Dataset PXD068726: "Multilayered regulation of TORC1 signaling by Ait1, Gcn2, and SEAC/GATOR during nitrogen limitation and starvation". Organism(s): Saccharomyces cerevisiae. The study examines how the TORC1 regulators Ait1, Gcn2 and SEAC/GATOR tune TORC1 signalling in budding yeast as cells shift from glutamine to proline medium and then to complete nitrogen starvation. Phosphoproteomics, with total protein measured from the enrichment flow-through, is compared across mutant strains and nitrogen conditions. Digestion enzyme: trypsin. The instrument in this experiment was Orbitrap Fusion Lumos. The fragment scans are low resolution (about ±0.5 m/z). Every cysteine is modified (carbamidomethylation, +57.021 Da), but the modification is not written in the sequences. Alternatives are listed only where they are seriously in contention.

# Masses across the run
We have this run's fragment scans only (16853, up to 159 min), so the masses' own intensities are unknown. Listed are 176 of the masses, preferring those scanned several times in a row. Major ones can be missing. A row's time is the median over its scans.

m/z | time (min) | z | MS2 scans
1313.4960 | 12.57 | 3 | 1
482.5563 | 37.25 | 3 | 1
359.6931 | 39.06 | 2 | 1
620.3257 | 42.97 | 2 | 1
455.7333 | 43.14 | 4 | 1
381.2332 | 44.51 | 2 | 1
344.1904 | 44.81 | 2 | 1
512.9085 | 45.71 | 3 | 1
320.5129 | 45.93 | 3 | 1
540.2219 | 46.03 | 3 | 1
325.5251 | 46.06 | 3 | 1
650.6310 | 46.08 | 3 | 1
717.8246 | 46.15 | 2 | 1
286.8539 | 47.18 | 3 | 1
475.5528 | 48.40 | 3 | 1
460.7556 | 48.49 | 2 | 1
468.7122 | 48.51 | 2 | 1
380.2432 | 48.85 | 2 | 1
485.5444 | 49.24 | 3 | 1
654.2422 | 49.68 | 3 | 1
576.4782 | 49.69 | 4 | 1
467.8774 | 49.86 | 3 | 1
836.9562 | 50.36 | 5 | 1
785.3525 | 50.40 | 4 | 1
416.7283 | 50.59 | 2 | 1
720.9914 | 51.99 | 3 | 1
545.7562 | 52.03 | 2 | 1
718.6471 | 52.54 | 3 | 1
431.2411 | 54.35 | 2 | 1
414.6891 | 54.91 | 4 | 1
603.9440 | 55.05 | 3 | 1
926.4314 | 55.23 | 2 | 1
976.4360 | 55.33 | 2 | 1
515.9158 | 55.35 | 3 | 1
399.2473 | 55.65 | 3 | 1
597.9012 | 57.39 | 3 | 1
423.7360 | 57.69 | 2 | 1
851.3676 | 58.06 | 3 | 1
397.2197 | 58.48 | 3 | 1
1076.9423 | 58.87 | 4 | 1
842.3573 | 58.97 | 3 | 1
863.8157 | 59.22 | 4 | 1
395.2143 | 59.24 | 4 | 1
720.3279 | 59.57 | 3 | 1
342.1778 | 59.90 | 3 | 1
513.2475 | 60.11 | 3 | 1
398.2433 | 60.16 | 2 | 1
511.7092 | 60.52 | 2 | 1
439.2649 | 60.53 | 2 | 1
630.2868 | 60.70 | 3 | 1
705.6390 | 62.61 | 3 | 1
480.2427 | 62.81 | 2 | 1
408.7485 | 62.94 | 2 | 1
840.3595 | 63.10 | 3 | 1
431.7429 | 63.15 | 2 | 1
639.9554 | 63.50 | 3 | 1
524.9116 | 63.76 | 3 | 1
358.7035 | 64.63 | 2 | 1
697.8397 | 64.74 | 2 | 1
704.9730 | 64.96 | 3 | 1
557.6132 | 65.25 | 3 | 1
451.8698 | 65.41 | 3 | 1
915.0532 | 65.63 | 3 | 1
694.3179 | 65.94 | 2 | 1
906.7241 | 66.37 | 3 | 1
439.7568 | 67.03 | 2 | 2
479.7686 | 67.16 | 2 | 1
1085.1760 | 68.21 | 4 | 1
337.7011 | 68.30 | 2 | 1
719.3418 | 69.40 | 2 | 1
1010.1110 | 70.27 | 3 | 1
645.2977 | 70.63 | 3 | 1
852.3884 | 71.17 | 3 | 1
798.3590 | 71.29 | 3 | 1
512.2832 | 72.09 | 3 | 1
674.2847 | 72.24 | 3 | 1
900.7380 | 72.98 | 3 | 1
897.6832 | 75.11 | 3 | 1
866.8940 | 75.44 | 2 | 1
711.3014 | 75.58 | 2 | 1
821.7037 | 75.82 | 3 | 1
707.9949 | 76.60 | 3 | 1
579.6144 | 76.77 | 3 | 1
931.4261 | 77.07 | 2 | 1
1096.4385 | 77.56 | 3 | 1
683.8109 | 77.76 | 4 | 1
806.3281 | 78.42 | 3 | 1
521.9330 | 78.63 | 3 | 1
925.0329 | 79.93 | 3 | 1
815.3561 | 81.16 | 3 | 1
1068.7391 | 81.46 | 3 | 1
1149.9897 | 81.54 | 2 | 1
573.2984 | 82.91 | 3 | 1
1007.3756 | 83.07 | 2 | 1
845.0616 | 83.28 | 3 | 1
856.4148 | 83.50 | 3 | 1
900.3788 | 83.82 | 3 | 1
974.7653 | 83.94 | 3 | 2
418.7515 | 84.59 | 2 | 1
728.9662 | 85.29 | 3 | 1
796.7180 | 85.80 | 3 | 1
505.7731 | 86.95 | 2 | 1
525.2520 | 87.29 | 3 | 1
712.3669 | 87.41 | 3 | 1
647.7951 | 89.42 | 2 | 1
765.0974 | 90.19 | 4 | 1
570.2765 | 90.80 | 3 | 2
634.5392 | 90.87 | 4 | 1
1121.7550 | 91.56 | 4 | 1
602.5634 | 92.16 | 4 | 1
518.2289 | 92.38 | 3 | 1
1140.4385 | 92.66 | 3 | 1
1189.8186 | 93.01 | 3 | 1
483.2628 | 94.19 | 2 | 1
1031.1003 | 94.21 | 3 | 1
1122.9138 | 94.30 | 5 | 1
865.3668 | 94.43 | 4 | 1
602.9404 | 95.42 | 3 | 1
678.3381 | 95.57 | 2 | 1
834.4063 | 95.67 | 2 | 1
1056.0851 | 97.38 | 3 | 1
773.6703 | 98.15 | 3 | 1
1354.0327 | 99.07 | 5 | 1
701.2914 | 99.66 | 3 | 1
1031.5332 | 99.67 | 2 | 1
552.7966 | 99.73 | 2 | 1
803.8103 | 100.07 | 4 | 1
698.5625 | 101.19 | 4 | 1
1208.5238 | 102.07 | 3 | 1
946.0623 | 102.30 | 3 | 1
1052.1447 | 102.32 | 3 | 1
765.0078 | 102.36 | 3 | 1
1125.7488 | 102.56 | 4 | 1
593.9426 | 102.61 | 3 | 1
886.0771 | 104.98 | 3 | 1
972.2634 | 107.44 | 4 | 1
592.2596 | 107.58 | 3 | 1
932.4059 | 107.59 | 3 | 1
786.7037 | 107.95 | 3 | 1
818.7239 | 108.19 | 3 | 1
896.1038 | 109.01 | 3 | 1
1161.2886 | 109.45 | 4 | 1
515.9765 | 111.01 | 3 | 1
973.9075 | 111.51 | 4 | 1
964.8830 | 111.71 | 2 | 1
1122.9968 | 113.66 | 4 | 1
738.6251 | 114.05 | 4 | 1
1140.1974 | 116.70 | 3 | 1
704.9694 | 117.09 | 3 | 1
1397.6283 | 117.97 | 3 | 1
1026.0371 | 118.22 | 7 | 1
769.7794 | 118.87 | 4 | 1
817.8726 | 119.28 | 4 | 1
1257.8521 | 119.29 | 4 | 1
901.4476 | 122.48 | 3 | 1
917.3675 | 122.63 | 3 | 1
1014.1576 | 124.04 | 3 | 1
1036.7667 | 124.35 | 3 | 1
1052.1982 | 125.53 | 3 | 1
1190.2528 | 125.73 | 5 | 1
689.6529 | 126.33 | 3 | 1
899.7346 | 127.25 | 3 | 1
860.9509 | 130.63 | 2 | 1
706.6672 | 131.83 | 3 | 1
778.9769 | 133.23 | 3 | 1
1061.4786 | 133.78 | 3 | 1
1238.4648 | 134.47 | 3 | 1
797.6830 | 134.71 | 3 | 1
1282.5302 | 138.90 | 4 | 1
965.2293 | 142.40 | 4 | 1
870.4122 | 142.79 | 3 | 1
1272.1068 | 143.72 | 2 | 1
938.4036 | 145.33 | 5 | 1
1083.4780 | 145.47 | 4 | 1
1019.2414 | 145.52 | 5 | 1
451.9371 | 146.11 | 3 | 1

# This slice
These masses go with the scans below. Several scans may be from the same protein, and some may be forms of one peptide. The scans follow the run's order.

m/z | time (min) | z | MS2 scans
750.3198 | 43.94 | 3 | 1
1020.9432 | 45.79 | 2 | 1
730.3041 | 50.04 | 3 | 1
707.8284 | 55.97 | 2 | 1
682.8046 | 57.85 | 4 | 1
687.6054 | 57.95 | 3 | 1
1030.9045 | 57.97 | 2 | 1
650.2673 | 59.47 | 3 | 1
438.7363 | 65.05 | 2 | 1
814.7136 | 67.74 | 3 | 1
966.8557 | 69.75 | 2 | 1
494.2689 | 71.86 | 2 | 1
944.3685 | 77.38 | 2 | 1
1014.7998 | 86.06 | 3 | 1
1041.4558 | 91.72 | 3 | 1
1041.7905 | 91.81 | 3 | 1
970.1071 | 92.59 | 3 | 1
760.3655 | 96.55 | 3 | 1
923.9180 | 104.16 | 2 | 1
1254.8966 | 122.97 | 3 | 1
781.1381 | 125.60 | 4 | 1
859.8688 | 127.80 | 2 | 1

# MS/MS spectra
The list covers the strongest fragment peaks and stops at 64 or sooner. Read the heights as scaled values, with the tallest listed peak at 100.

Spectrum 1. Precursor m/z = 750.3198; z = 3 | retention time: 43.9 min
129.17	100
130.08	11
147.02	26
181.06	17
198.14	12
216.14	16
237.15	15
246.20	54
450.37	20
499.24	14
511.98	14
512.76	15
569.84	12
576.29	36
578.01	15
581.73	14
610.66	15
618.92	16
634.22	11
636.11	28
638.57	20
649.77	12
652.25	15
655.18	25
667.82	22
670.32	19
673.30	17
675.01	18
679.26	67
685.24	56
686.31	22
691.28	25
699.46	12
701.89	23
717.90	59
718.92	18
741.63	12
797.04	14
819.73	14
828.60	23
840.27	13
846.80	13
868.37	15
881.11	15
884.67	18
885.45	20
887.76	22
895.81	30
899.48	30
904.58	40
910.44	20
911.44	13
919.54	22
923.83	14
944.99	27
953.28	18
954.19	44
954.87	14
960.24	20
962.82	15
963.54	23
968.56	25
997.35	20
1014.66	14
Fragment matches: 147.02 y1 | 246.20 y2 | 997.35 y9 | 216.14 b2 | 885.45 b8 | 655.18 b12++ | 944.99 b17++ | 129.17 y1-H2O | 899.48 y9-H3PO4 | 576.29 y11-H3PO4++ | 828.60 y16-H3PO4++ | 968.56 y18-H3PO4++ | 198.14 b2-H2O | 578.01 b11-H3PO4++ | 895.81 b17-H3PO4++ | 499.24 y9++ or b14+++ | 868.37 b8-NH3 or y16-H2O++ | 717.90 p-H3PO4+++
Peptide call: KSS(+79.97)ISNTSDHDGANRAS(+79.97)DVK
Match confidence: 0.35
Also possible: KSSIS(+79.97)NTSDHDGANRAS(+79.97)DVK (0.30); KSSISNTS(+79.97)DHDGANRAS(+79.97)DVK (0.20); KSSISNT(+79.97)SDHDGANRAS(+79.97)DVK (0.10)

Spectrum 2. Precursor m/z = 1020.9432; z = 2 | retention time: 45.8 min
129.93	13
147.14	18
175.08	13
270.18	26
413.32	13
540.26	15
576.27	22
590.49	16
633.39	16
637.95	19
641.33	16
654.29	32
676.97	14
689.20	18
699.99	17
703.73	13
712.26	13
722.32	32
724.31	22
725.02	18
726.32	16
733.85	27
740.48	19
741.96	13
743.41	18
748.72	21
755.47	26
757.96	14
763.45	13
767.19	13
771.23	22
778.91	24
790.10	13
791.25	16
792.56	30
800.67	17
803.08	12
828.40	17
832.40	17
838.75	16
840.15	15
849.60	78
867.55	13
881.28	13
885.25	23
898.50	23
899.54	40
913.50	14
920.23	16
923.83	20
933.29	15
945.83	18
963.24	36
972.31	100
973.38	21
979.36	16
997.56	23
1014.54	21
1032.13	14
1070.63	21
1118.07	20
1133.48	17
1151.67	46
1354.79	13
Fragment matches: 755.47 y6 | 997.56 y9 | 726.32 y13++ | 175.08 b2 | 590.49 b6 | 792.56 b8 | 899.54 y9-H3PO4 | 1014.54 y10-H3PO4 | 1151.67 y11-H3PO4 | 885.25 y17-H3PO4++ | 270.18 b3-H2O | 849.60 b17-H3PO4++ | 147.14 y1 or a2 | 972.31 p-H3PO4++
Peptide call: SSISNTSDHDGANRAS(+79.97)DVK
Match confidence: 0.95

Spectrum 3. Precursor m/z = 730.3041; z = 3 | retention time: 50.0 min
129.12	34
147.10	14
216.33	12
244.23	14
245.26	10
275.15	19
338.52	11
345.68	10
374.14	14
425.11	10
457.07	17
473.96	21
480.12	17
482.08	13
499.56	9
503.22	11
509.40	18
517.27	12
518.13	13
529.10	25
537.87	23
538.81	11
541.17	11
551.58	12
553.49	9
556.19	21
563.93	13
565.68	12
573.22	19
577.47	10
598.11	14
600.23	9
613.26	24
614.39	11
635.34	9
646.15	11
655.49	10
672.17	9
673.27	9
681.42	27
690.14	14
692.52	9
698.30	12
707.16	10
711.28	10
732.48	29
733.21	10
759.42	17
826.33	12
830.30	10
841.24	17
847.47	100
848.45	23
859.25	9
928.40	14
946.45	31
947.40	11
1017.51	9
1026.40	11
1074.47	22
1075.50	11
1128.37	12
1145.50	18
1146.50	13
Fragment matches: 147.10 y1 | 275.15 y2 | 732.48 y6 | 847.47 y7 | 946.45 y8 | 473.96 y8++ | 1017.51 y9 | 509.40 y9++ | 517.27 b5 | 646.15 b6 | 529.10 b9++ | 129.12 y1-H2O | 480.12 b9-H3PO4++ | 537.87 b10-H3PO4++ | 1145.50 b11-H3PO4 | 573.22 b11-H3PO4++ | 859.25 b16-H3PO4++ | 374.14 y3 or a4 | 848.45 y7 iso1 | 947.40 y8 iso1 | 1146.50 b11-H3PO4 iso1
Peptide call: KSEGDEES(+79.97)DDAVDENDVKK
Match confidence: 0.90
Also possible: KS(+79.97)EGDEESDDAVDENDVKK (0.05)

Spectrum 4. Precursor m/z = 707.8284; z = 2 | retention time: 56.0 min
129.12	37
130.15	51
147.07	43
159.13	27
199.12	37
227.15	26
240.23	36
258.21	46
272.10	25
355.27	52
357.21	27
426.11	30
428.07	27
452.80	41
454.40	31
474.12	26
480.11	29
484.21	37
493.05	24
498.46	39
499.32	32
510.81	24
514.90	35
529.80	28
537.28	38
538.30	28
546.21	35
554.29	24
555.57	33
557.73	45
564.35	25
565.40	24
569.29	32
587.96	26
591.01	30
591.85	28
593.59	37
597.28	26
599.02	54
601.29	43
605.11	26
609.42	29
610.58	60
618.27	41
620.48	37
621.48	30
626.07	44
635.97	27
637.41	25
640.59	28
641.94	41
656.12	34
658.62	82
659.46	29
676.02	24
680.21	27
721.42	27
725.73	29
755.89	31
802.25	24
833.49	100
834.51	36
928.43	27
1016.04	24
Fragment matches: none made
Peptide call: unknown

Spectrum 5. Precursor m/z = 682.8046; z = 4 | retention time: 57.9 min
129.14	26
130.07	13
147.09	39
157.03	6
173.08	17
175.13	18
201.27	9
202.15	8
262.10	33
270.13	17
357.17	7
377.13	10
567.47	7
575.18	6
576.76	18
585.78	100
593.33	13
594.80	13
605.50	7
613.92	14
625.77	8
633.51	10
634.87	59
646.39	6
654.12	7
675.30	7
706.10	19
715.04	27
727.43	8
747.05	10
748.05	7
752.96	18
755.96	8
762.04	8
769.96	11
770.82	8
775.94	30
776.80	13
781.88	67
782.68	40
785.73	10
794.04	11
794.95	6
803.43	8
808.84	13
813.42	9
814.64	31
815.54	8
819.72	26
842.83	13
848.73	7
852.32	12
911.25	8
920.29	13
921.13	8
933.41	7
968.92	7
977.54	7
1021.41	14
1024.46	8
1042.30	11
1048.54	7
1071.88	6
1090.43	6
Fragment matches: 147.09 y1 | 262.10 y2 | 377.13 y3 | 593.33 y5 | 706.10 y6 | 933.41 y8 | 1048.54 y9 | 842.83 y15++ | 968.92 y17++ | 646.39 y17+++ | 852.32 y23+++ | 175.13 b2 | 129.14 y1-H2O | 575.18 y5-H2O | 769.96 y13-H2O++ | 794.04 y15-H3PO4++ | 977.54 y18-H3PO4++ | 781.88 y22-H3PO4+++ | 157.03 b2-H2O | 270.13 b3-H2O | 357.17 b4-H2O | 911.25 b9-H2O | 634.87 b13-H2O++ | 594.80 y11-H3PO4++ or y16-H2O+++ | 814.64 y14++ or y22+++
Peptide call: SSISNTSDHDGANRAS(+79.97)DVKISEDDK
Match confidence: 0.98

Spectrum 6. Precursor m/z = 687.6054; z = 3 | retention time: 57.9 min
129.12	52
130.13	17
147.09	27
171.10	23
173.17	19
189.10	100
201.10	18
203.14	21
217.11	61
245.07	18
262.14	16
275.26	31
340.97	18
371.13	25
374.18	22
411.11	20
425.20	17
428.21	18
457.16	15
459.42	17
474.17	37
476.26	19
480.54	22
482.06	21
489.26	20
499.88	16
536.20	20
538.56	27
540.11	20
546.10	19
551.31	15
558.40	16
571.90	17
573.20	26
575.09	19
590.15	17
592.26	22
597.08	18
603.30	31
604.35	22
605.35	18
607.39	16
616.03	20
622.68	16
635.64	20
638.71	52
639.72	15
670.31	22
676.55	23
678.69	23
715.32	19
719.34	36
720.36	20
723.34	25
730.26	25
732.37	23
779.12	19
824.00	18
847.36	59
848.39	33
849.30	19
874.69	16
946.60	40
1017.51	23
Compared with scan 3, the neutral mass is about 128.10 Da lighter. Recurring here: that scan's y1, y2, y6, y7, y8 and y9.
Fragment matches: 147.09 y1 | 275.26 y2 | 374.18 y3 | 489.26 y4 | 603.30 y5 | 732.37 y6 | 847.36 y7 | 946.60 y8 | 1017.51 y9 | 217.11 b2 | 129.12 y1-H2O | 715.32 y6-NH3 | 723.34 y13-H3PO4++ | 371.13 b4-H2O | 189.10 a2 | 848.39 y7 iso1
Peptide call: SEGDEES(+79.97)DDAVDENDVKK
Match confidence: 0.95

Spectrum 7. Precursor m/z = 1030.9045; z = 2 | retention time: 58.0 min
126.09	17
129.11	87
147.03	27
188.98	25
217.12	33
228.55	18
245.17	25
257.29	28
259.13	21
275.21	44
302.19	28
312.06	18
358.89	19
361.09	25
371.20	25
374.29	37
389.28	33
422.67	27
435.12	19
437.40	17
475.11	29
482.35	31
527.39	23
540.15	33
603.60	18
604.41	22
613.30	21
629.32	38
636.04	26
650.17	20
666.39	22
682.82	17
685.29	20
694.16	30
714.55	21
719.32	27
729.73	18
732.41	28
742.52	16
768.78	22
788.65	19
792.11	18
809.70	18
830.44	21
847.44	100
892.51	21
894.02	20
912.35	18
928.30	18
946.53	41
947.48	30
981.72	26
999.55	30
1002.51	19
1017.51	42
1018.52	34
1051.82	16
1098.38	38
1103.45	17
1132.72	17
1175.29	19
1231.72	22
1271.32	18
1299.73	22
Same neutral mass as scan 6, at another charge and at about the same time. The peaks in common include that scan's b2, y1, y2, y3, y6, y7, y8 and y9.
Fragment matches: 147.03 y1 | 275.21 y2 | 374.29 y3 | 732.41 y6 | 847.44 y7 | 946.53 y8 | 1017.51 y9 | 217.12 b2 | 389.28 b4 | 129.11 y1-H2O | 257.29 y2-H2O | 830.44 y7-NH3 | 371.20 b4-H2O | 629.32 b6-H2O | 361.09 a4 | 947.48 y8 iso1 | 1018.52 y9 iso1
Peptide call: SEGDEES(+79.97)DDAVDENDVKK
Match confidence: 0.90
Also possible: S(+79.97)EGDEESDDAVDENDVKK (0.10)

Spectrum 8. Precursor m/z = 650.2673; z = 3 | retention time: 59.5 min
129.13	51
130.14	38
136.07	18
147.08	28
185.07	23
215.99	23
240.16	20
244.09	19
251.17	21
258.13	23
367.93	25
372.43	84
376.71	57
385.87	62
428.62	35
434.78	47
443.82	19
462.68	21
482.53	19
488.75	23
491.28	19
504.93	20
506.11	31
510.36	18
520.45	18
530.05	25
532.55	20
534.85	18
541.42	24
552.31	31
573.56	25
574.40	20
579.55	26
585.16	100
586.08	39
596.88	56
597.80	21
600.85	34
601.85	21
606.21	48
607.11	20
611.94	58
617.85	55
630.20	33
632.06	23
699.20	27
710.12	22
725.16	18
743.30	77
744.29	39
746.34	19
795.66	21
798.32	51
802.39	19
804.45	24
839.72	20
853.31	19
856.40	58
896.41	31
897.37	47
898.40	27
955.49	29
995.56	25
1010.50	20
Fragment matches: 147.08 y1 | 491.28 y4 | 606.21 y5 | 743.30 y6 | 856.40 y7 | 955.49 y8 | 244.09 y2-H2O | 240.16 b2-H3PO4 | 258.13 b5-H3PO4++ | 630.20 b6-H3PO4 | 488.75 b8-H2O++ | 853.31 b15-H3PO4++ | 129.13 a1 or y1-H2O | 617.85 p-H3PO4+++ | 607.11 y5 iso1 | 744.29 y6 iso1
Peptide call: RT(+79.97)SSTDS(+79.97)VVIHDDNDK
Match confidence: 0.60
Also possible: RTS(+79.97)STDS(+79.97)VVIHDDNDK (0.10); RTSS(+79.97)TDS(+79.97)VVIHDDNDK (0.05); RTSST(+79.97)DS(+79.97)VVIHDDNDK (0.05)

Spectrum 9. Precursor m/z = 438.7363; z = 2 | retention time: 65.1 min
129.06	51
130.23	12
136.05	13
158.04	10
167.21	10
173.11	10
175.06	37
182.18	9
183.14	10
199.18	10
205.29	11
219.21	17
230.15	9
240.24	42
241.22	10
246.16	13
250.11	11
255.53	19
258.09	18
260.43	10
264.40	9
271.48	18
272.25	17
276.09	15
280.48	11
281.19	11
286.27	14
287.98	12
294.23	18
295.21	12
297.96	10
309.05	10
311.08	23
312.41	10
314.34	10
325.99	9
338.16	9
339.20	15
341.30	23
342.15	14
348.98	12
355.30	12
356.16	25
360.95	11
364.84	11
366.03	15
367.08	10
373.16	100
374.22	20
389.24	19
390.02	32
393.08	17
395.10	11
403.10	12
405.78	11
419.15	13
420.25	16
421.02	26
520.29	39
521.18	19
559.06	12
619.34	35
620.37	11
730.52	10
Fragment matches: 175.06 y1 | 276.09 y2 | 373.16 y3 | 520.29 y4 | 619.34 y5 | 258.09 b2 | 158.04 y1-NH3 | 356.16 y3-NH3 | 339.20 b3-H2O | 230.15 a2 | 374.22 y3 iso1 | 620.37 y5 iso1
Peptide call: EQVFPTR
Match confidence: 0.95

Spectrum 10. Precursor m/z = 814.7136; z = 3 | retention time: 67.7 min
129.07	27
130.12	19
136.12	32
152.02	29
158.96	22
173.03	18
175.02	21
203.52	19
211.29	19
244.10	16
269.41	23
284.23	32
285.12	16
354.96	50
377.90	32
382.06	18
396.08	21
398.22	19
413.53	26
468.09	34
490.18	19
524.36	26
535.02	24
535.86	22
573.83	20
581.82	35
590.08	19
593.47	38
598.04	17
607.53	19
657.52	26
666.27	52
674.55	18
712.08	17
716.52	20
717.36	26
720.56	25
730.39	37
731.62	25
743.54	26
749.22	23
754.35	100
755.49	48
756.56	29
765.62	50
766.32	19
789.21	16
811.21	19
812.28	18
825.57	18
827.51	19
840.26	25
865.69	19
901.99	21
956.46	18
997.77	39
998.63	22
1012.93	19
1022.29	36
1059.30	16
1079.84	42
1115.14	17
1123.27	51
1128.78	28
Fragment matches: 657.52 y5 | 754.35 y6 | 377.90 y6++ | 825.57 y7 | 997.77 y9 | 865.69 y16++ | 1128.78 y20++ | 766.32 b21+++ | 129.07 y1-H2O | 1079.84 y20-H3PO4++ | 1123.27 y21-H3PO4++ | 284.23 b3-H2O | 674.55 b13-H3PO4++ | 755.49 y6 iso1 | 998.63 y9 iso1
Peptide call: VSDDS(+79.97)ESESGDKEATAPLIQRK
Match confidence: 0.30
Also possible: VS(+79.97)DDSESESGDKEATAPLIQRK (0.20); VSDDSESES(+79.97)GDKEATAPLIQRK (0.15); VSDDSES(+79.97)ESGDKEATAPLIQRK (0.15)

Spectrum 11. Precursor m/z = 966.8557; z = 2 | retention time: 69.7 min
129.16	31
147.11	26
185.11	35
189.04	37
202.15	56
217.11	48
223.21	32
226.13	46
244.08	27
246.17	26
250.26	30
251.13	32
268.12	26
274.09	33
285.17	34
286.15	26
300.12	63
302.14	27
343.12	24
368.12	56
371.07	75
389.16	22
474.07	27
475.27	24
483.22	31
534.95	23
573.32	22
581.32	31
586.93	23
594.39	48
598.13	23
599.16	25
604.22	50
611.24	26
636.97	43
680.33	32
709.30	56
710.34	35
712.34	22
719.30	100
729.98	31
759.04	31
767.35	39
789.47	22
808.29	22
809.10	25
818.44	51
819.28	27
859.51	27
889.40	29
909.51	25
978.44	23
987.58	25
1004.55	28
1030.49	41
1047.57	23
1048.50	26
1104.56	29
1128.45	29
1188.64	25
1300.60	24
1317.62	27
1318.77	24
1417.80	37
Against scan 6, this peptide measures about 128.10 Da lighter. The peaks in common include that scan's b2 and y1. Shifted by that mass: that scan's y3 to 246.17 (y2 here), y5 to 475.27 (y4 here), y6 to 604.22 (y5 here), y7 to 719.30 (y6 here), y8 to 818.44 (y7 here).
Fragment matches: 147.11 y1 | 246.17 y2 | 475.27 y4 | 604.22 y5 | 719.30 y6 | 818.44 y7 | 889.40 y8 | 1004.55 y9 | 217.11 b2 | 274.09 b3 | 389.16 b4 | 129.16 y1-H2O | 343.12 y3-H2O | 1317.62 y12-H3PO4 | 371.07 b4-H2O | 189.04 a2 | 819.28 y7 iso1 | 1318.77 y12-H3PO4 iso1
Peptide call: SEGDEES(+79.97)DDAVDENDVK
Match confidence: 0.98

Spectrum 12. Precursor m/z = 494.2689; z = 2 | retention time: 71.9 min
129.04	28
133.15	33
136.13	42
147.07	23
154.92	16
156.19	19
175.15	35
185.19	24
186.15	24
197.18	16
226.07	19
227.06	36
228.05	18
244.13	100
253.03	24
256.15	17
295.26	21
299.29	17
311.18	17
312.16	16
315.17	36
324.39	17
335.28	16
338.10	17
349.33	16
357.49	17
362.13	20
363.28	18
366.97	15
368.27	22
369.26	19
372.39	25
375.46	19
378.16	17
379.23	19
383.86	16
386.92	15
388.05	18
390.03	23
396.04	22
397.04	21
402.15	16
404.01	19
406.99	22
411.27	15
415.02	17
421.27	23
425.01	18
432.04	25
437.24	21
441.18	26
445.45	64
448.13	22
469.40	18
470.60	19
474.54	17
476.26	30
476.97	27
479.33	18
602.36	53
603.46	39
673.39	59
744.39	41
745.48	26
Fragment matches: 175.15 y1 | 602.36 y6 | 673.39 y7 | 744.39 y8 | 244.13 b2 | 315.17 b3 | 226.07 b2-H2O | 227.06 b2-NH3 | 368.27 b4-H2O | 745.48 y8 iso1
Peptide call: DQAAGGLSIR
Match confidence: 0.99

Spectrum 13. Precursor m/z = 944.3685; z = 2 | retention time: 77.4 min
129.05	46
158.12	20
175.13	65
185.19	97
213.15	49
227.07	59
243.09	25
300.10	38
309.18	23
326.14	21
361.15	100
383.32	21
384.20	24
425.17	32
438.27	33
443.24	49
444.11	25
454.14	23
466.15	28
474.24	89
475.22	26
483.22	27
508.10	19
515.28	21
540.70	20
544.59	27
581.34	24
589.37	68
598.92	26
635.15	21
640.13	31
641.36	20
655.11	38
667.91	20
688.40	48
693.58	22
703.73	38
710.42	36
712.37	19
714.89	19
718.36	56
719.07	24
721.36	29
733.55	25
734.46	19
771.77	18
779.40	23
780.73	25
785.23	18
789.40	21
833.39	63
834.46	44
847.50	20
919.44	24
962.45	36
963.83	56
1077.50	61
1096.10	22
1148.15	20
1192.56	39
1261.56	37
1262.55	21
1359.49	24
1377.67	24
Fragment matches: none made
Peptide call: unassigned

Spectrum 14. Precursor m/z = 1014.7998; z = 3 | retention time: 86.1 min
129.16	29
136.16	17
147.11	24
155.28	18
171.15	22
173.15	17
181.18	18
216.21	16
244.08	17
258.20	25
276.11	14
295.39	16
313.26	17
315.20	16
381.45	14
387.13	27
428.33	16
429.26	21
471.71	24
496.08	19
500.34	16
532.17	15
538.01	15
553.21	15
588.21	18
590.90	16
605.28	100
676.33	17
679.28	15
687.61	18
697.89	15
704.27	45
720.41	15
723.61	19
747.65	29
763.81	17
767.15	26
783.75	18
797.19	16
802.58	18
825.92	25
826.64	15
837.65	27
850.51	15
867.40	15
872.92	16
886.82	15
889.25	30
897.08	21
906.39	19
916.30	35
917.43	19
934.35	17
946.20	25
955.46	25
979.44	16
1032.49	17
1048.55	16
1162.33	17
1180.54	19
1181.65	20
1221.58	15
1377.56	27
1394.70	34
Fragment matches: 147.11 y1 | 276.11 y2 | 605.28 y5 | 704.27 y6 | 867.40 y7 | 1032.49 y18++ | 850.51 b7 | 979.44 b8 | 1180.54 b10 | 590.90 b10++ | 1394.70 b12 | 697.89 b12++ | 797.19 b14++ | 136.16 imm. Y
Peptide call: KYLQETSENSLTPTNSNT(+79.97)SYVSNQEK
Match confidence: 0.35
Also possible: KYLQETSENSLTPTNSNTS(+79.97)YVSNQEK (0.30); KYLQETSENSLTPTNS(+79.97)NTSYVSNQEK (0.25); KYLQETSENSLTPT(+79.97)NSNTSYVSNQEK (0.10)

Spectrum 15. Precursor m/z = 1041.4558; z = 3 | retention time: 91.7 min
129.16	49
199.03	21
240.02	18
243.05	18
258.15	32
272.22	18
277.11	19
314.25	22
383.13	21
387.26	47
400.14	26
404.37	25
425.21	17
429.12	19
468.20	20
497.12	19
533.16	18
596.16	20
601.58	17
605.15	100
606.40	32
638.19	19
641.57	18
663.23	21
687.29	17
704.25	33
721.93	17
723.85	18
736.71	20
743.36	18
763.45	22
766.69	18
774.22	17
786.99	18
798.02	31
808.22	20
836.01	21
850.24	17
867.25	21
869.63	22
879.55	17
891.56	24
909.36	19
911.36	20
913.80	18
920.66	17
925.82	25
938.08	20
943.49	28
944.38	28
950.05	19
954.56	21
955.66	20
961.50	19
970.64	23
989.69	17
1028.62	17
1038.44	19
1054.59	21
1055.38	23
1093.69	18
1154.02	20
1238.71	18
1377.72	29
Fragment matches: 404.37 y3 | 605.15 y5 | 704.25 y6 | 867.25 y7 | 954.56 y8 | 1055.38 y9 | 736.71 y13++ | 533.16 b4 | 763.45 b6 | 129.16 y1-H2O | 1038.44 y9-NH3 | 961.50 b8-H2O | 638.19 b11-H3PO4++ | 258.15 y2-H2O or b4-H2O++ | 387.26 b3-H2O or y3-NH3 | 687.29 b11++ or y6-NH3 | 850.24 b7 or y7-NH3
Peptide call: KYLQETSENS(+79.97)LT(+79.97)PTNSNTSYVSNQEK
Match confidence: 0.20
Also possible: KYLQETSENSLT(+79.97)PTNS(+79.97)NTSYVSNQEK (0.15); KYLQETSENS(+79.97)LTPTNS(+79.97)NTSYVSNQEK (0.15); KYLQETS(+79.97)ENSLT(+79.97)PTNSNTSYVSNQEK (0.05)

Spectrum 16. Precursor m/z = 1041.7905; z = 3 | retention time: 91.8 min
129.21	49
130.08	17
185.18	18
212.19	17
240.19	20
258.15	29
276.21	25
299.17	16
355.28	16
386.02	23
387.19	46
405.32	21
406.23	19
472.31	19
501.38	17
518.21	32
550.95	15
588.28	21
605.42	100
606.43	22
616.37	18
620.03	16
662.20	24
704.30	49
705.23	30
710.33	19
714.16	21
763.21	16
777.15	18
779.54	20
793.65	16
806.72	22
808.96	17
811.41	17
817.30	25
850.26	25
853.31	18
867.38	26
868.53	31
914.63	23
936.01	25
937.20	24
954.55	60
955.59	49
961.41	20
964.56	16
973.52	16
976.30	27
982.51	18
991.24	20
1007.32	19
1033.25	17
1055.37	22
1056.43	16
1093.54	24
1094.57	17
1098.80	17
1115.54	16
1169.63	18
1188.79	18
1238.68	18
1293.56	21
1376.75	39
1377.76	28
Fragment matches: 276.21 y2 | 518.21 y4 | 605.42 y5 | 704.30 y6 | 867.38 y7 | 954.55 y8 | 1055.37 y9 | 1169.63 y10 | 405.32 b3 | 662.20 b5 | 763.21 b6 | 1093.54 b9 | 1293.56 b11 | 129.21 y1-H2O | 588.28 y5-NH3 | 961.41 b8-H2O | 1376.75 b12-H3PO4 | 258.15 y2-H2O or b4-H2O++ | 387.19 b3-H2O or y3-NH3 | 850.26 b7 or y7-NH3 | 606.43 y5 iso1 | 1056.43 y9 iso1 | 1094.57 b9 iso1 | 1377.76 b12-H3PO4 iso1
Peptide call: KYLQETSENSLT(+79.97)PTNS(+79.97)NTSYVSNQEK as its M+1 isotope
Match confidence: 0.50
Also possible: KYLQETSENSLT(+79.97)PT(+79.97)NSNTSYVSNQEK as its M+1 isotope (0.20); KYLQETSENSLTPT(+79.97)NS(+79.97)NTSYVSNQEK as its M+1 isotope (0.10); KYLQETSENS(+79.97)LTPTNS(+79.97)NTSYVSNQEK as its M+1 isotope (0.10)

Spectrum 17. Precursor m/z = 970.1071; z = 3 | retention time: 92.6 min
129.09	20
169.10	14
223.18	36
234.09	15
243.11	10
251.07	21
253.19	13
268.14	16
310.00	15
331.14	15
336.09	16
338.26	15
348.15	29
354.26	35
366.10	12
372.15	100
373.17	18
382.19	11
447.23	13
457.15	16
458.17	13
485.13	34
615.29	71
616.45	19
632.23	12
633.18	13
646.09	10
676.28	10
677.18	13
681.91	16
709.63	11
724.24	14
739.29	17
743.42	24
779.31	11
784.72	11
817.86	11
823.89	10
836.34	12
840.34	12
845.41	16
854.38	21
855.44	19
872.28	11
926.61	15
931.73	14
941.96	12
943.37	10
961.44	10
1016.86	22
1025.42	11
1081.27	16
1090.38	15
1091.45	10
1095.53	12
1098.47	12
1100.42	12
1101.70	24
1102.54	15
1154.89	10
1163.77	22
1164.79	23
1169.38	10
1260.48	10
Fragment matches: 234.09 y2 | 348.15 y3 | 447.23 y4 | 615.29 y6 | 743.42 y7 | 676.28 y12++ | 372.15 b3 | 485.13 b4 | 243.11 b4++ | 632.23 b5 | 1098.47 b9 | 779.31 b13++ | 961.44 b16++ | 129.09 y1-H2O | 331.14 y3-NH3 | 1025.42 y19-H3PO4++ | 354.26 b3-H2O | 854.38 b22+++ or y8-H2O | 373.17 b3 iso1 | 616.45 y6 iso1
Peptide call: FSHLFEGLS(+79.97)DNDDHINDEKPAVNSK
Match confidence: 0.99

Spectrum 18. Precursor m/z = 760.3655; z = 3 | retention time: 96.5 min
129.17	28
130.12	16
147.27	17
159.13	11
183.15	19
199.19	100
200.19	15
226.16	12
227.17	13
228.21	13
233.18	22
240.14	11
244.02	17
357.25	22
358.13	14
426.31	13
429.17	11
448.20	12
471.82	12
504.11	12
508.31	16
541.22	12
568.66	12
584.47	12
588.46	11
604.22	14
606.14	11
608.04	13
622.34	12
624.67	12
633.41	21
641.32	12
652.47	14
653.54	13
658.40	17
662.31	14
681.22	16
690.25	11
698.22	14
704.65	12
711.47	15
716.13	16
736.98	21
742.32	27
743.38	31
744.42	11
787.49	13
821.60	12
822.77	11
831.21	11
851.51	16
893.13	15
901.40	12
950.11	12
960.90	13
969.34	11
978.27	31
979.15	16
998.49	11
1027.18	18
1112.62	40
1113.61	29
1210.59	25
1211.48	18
Fragment matches: 147.27 y1 | 357.25 y3 | 1210.59 y10 | 606.14 y10++ | 1027.18 y18++ | 227.17 b2 | 641.32 b12++ | 129.17 y1-H2O | 426.31 y4-H3PO4 | 658.40 y6-H3PO4 | 787.49 y7-H3PO4 | 1112.62 y10-H3PO4 | 978.27 y18-H3PO4++ | 199.19 a2 | 698.22 b13++ or b7 | 998.49 y8 or y17++ | 1211.48 y10 iso1
Peptide call: LIGNGNENEKPDLETMS(+79.97)PIK
Match confidence: 0.95

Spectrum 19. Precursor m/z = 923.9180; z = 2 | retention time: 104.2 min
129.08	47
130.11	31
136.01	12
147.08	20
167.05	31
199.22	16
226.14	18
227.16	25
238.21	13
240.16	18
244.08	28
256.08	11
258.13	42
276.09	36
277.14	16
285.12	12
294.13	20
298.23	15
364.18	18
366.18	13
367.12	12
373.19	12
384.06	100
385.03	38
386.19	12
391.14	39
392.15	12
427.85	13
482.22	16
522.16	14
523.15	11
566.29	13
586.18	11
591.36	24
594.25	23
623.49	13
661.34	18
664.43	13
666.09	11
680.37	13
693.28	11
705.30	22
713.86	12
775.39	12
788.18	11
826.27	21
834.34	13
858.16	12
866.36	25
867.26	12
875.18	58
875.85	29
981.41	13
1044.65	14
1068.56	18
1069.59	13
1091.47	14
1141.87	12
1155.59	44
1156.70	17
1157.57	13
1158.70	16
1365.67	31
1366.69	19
Fragment matches: 147.08 y1 | 276.09 y2 | 391.14 y3 | 591.36 y5 | 705.30 y6 | 834.34 y7 | 981.41 y8 | 1068.56 y9 | 1155.59 y10 | 1365.67 y12 | 244.08 b2 | 482.22 b4 | 866.36 b8 | 129.08 y1-H2O | 258.13 y2-H2O | 373.19 y3-H2O | 226.14 b2-H2O | 227.16 b2-NH3 | 384.06 b4-H3PO4 | 594.25 b6-H3PO4 | 623.49 b12-H3PO4++ | 875.18 p-H3PO4++ | 392.15 y3 iso1 | 867.26 b8 iso1 | 1069.59 y9 iso1 | 1156.70 y10 iso1 | 1366.69 y12 iso1
Peptide call: KDGT(+79.97)PISSFENSIDEK
Match confidence: 0.99

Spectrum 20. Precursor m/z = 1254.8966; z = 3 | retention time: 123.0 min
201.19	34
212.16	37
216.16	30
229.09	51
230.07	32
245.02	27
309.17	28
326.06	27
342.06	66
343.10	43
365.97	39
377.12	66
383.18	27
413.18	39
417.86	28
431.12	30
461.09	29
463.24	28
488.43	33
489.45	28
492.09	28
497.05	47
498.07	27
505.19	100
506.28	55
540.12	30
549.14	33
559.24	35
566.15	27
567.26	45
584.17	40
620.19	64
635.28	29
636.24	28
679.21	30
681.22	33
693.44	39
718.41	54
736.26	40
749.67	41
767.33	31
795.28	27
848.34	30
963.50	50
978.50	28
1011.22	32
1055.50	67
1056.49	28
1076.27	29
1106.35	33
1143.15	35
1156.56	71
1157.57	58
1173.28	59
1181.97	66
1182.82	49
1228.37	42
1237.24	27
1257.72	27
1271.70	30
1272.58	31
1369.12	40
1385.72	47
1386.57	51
Fragment matches: 505.19 y4 | 620.19 y5 | 767.33 y6 | 1055.50 y9 | 1156.56 y10 | 1271.70 y11 | 1385.72 y12 | 693.44 y12++ | 1076.27 y18++ | 1181.97 y20++ | 1272.58 b12 | 1237.24 y21-H2O++ | 383.18 b4-NH3 | 1056.49 y9 iso1 | 1157.57 y10 iso1 | 1386.57 y12 iso1
Peptide call: GNNNNSIDDINTQPDEFNDFLNDTSNSFDTTRK
Match confidence: 0.90

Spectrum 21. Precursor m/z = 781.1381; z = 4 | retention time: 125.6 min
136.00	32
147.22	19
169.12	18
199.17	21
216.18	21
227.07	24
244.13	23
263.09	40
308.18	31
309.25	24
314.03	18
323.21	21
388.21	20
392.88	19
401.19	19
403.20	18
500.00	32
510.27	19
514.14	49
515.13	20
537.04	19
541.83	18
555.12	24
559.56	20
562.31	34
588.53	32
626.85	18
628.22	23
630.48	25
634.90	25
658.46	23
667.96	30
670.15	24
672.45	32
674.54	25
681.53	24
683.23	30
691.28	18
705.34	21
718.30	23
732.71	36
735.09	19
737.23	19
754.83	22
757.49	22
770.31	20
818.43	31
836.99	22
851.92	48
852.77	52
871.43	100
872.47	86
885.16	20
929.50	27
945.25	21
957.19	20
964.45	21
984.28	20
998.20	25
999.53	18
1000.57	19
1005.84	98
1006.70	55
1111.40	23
Fragment matches: 216.18 y3++ | 871.43 y7 | 851.92 y15++ | 957.19 y17++ | 1005.84 y18++ | 885.16 b7 | 998.20 b8 | 500.00 b8++ | 1111.40 b9 | 1000.57 b18++
Peptide call: S(+79.97)HSTS(+79.97)PQILPPLPVGISQHLPSQQQQR as its M+1 isotope
Match confidence: 0.40
Also possible: SHS(+79.97)TS(+79.97)PQILPPLPVGISQHLPSQQQQR as its M+1 isotope (0.15); S(+79.97)HS(+79.97)TSPQILPPLPVGISQHLPSQQQQR as its M+1 isotope (0.10); SHST(+79.97)S(+79.97)PQILPPLPVGISQHLPSQQQQR as its M+1 isotope (0.10)

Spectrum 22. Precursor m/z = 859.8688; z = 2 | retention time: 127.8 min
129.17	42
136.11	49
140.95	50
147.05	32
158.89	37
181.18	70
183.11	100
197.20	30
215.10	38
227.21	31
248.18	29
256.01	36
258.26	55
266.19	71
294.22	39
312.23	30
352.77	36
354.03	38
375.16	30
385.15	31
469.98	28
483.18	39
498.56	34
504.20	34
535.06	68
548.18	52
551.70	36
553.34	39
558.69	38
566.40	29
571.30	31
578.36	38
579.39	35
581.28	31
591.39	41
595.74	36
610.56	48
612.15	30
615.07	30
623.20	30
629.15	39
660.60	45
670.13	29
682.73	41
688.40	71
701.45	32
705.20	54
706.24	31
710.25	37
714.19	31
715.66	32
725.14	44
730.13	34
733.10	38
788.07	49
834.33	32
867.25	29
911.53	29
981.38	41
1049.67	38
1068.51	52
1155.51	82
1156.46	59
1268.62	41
Against scan 19, this peptide measures about 128.10 Da lighter. Recurring here: that scan's y1, y5, y7, y8, y9 and y10. Shifted by that mass: that scan's b4 to 354.03 (b3 here).
Fragment matches: 147.05 y1 | 504.20 y4 | 591.39 y5 | 834.33 y7 | 981.38 y8 | 1068.51 y9 | 1155.51 y10 | 578.36 y10++ | 1268.62 y11 | 354.03 b3 | 256.01 b3-H3PO4 | 553.34 b6-H3PO4 | 867.25 b8-H2O | 623.20 a6 | 1156.46 y10 iso1
Peptide call: DGT(+79.97)PISSFENSIDEK
Match confidence: 0.99

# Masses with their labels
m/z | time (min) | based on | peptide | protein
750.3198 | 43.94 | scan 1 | KSS(+79.97)ISNTSDHDGANRAS(+79.97)DVK (site uncertain) | YMR295C
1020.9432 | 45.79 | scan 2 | SSISNTSDHDGANRAS(+79.97)DVK | YMR295C
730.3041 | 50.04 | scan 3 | KSEGDEES(+79.97)DDAVDENDVKK (site uncertain) | STU1
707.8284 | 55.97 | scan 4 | unknown | -
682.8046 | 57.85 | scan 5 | SSISNTSDHDGANRAS(+79.97)DVKISEDDK | YMR295C
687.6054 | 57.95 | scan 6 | SEGDEES(+79.97)DDAVDENDVKK | STU1
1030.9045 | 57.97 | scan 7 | SEGDEES(+79.97)DDAVDENDVKK (site uncertain) | STU1
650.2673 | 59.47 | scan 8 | RT(+79.97)SSTDS(+79.97)VVIHDDNDK (site uncertain) | STU1
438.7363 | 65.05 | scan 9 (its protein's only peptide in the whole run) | EQVFPTR | VMA8 (rests on one peptide)
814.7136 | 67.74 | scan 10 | VSDDS(+79.97)ESESGDKEATAPLIQRK (only a guess) | RPN8, if the peptide is right
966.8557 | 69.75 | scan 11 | SEGDEES(+79.97)DDAVDENDVK | STU1
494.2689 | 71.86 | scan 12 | DQAAGGLSIR | RPN8
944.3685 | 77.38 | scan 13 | unknown | -
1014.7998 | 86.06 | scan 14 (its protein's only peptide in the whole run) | KYLQETSENSLTPTNSNT(+79.97)SYVSNQEK (site uncertain) | NNF2 (rests on one peptide)
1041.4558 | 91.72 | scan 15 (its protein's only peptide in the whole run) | KYLQETSENS(+79.97)LT(+79.97)PTNSNTSYVSNQEK (only a guess) | NNF2, if the peptide is right (rests on one peptide)
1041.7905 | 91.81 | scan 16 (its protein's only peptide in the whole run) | KYLQETSENSLT(+79.97)PTNS(+79.97)NTSYVSNQEK as its M+1 isotope (site uncertain) | NNF2 (rests on one peptide)
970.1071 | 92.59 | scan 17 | FSHLFEGLS(+79.97)DNDDHINDEKPAVNSK | RTT107
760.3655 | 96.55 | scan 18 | LIGNGNENEKPDLETMS(+79.97)PIK | STU1
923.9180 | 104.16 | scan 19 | KDGT(+79.97)PISSFENSIDEK | RTT107
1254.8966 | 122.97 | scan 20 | GNNNNSIDDINTQPDEFNDFLNDTSNSFDTTRK | GLO3
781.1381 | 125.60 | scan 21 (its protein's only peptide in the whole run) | S(+79.97)HSTS(+79.97)PQILPPLPVGISQHLPSQQQQR as its M+1 isotope (only a guess) | RIM101, if the peptide is right (rests on one peptide)
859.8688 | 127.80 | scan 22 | DGT(+79.97)PISSFENSIDEK | RTT107

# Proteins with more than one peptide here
- Scans 1, 2 and 5: 3 peptides of Uncharacterized protein YMR295C (YMR295C, Q03559). These scans cover residues 7-32 of its 197 residues.
- Scans 3, 6, 7, 8, 11 and 18: 5 peptides of Protein STU1 (STU1, P38198). These scans cover residues 1011-1029, 1057-1072 and 1151-1170 of its 1513 residues.
- Scans 17, 19 and 22: 3 peptides of Regulator of Ty1 transposition protein 107 (RTT107, P38850). These scans cover residues 529-544 and 712-736 of its 1070 residues.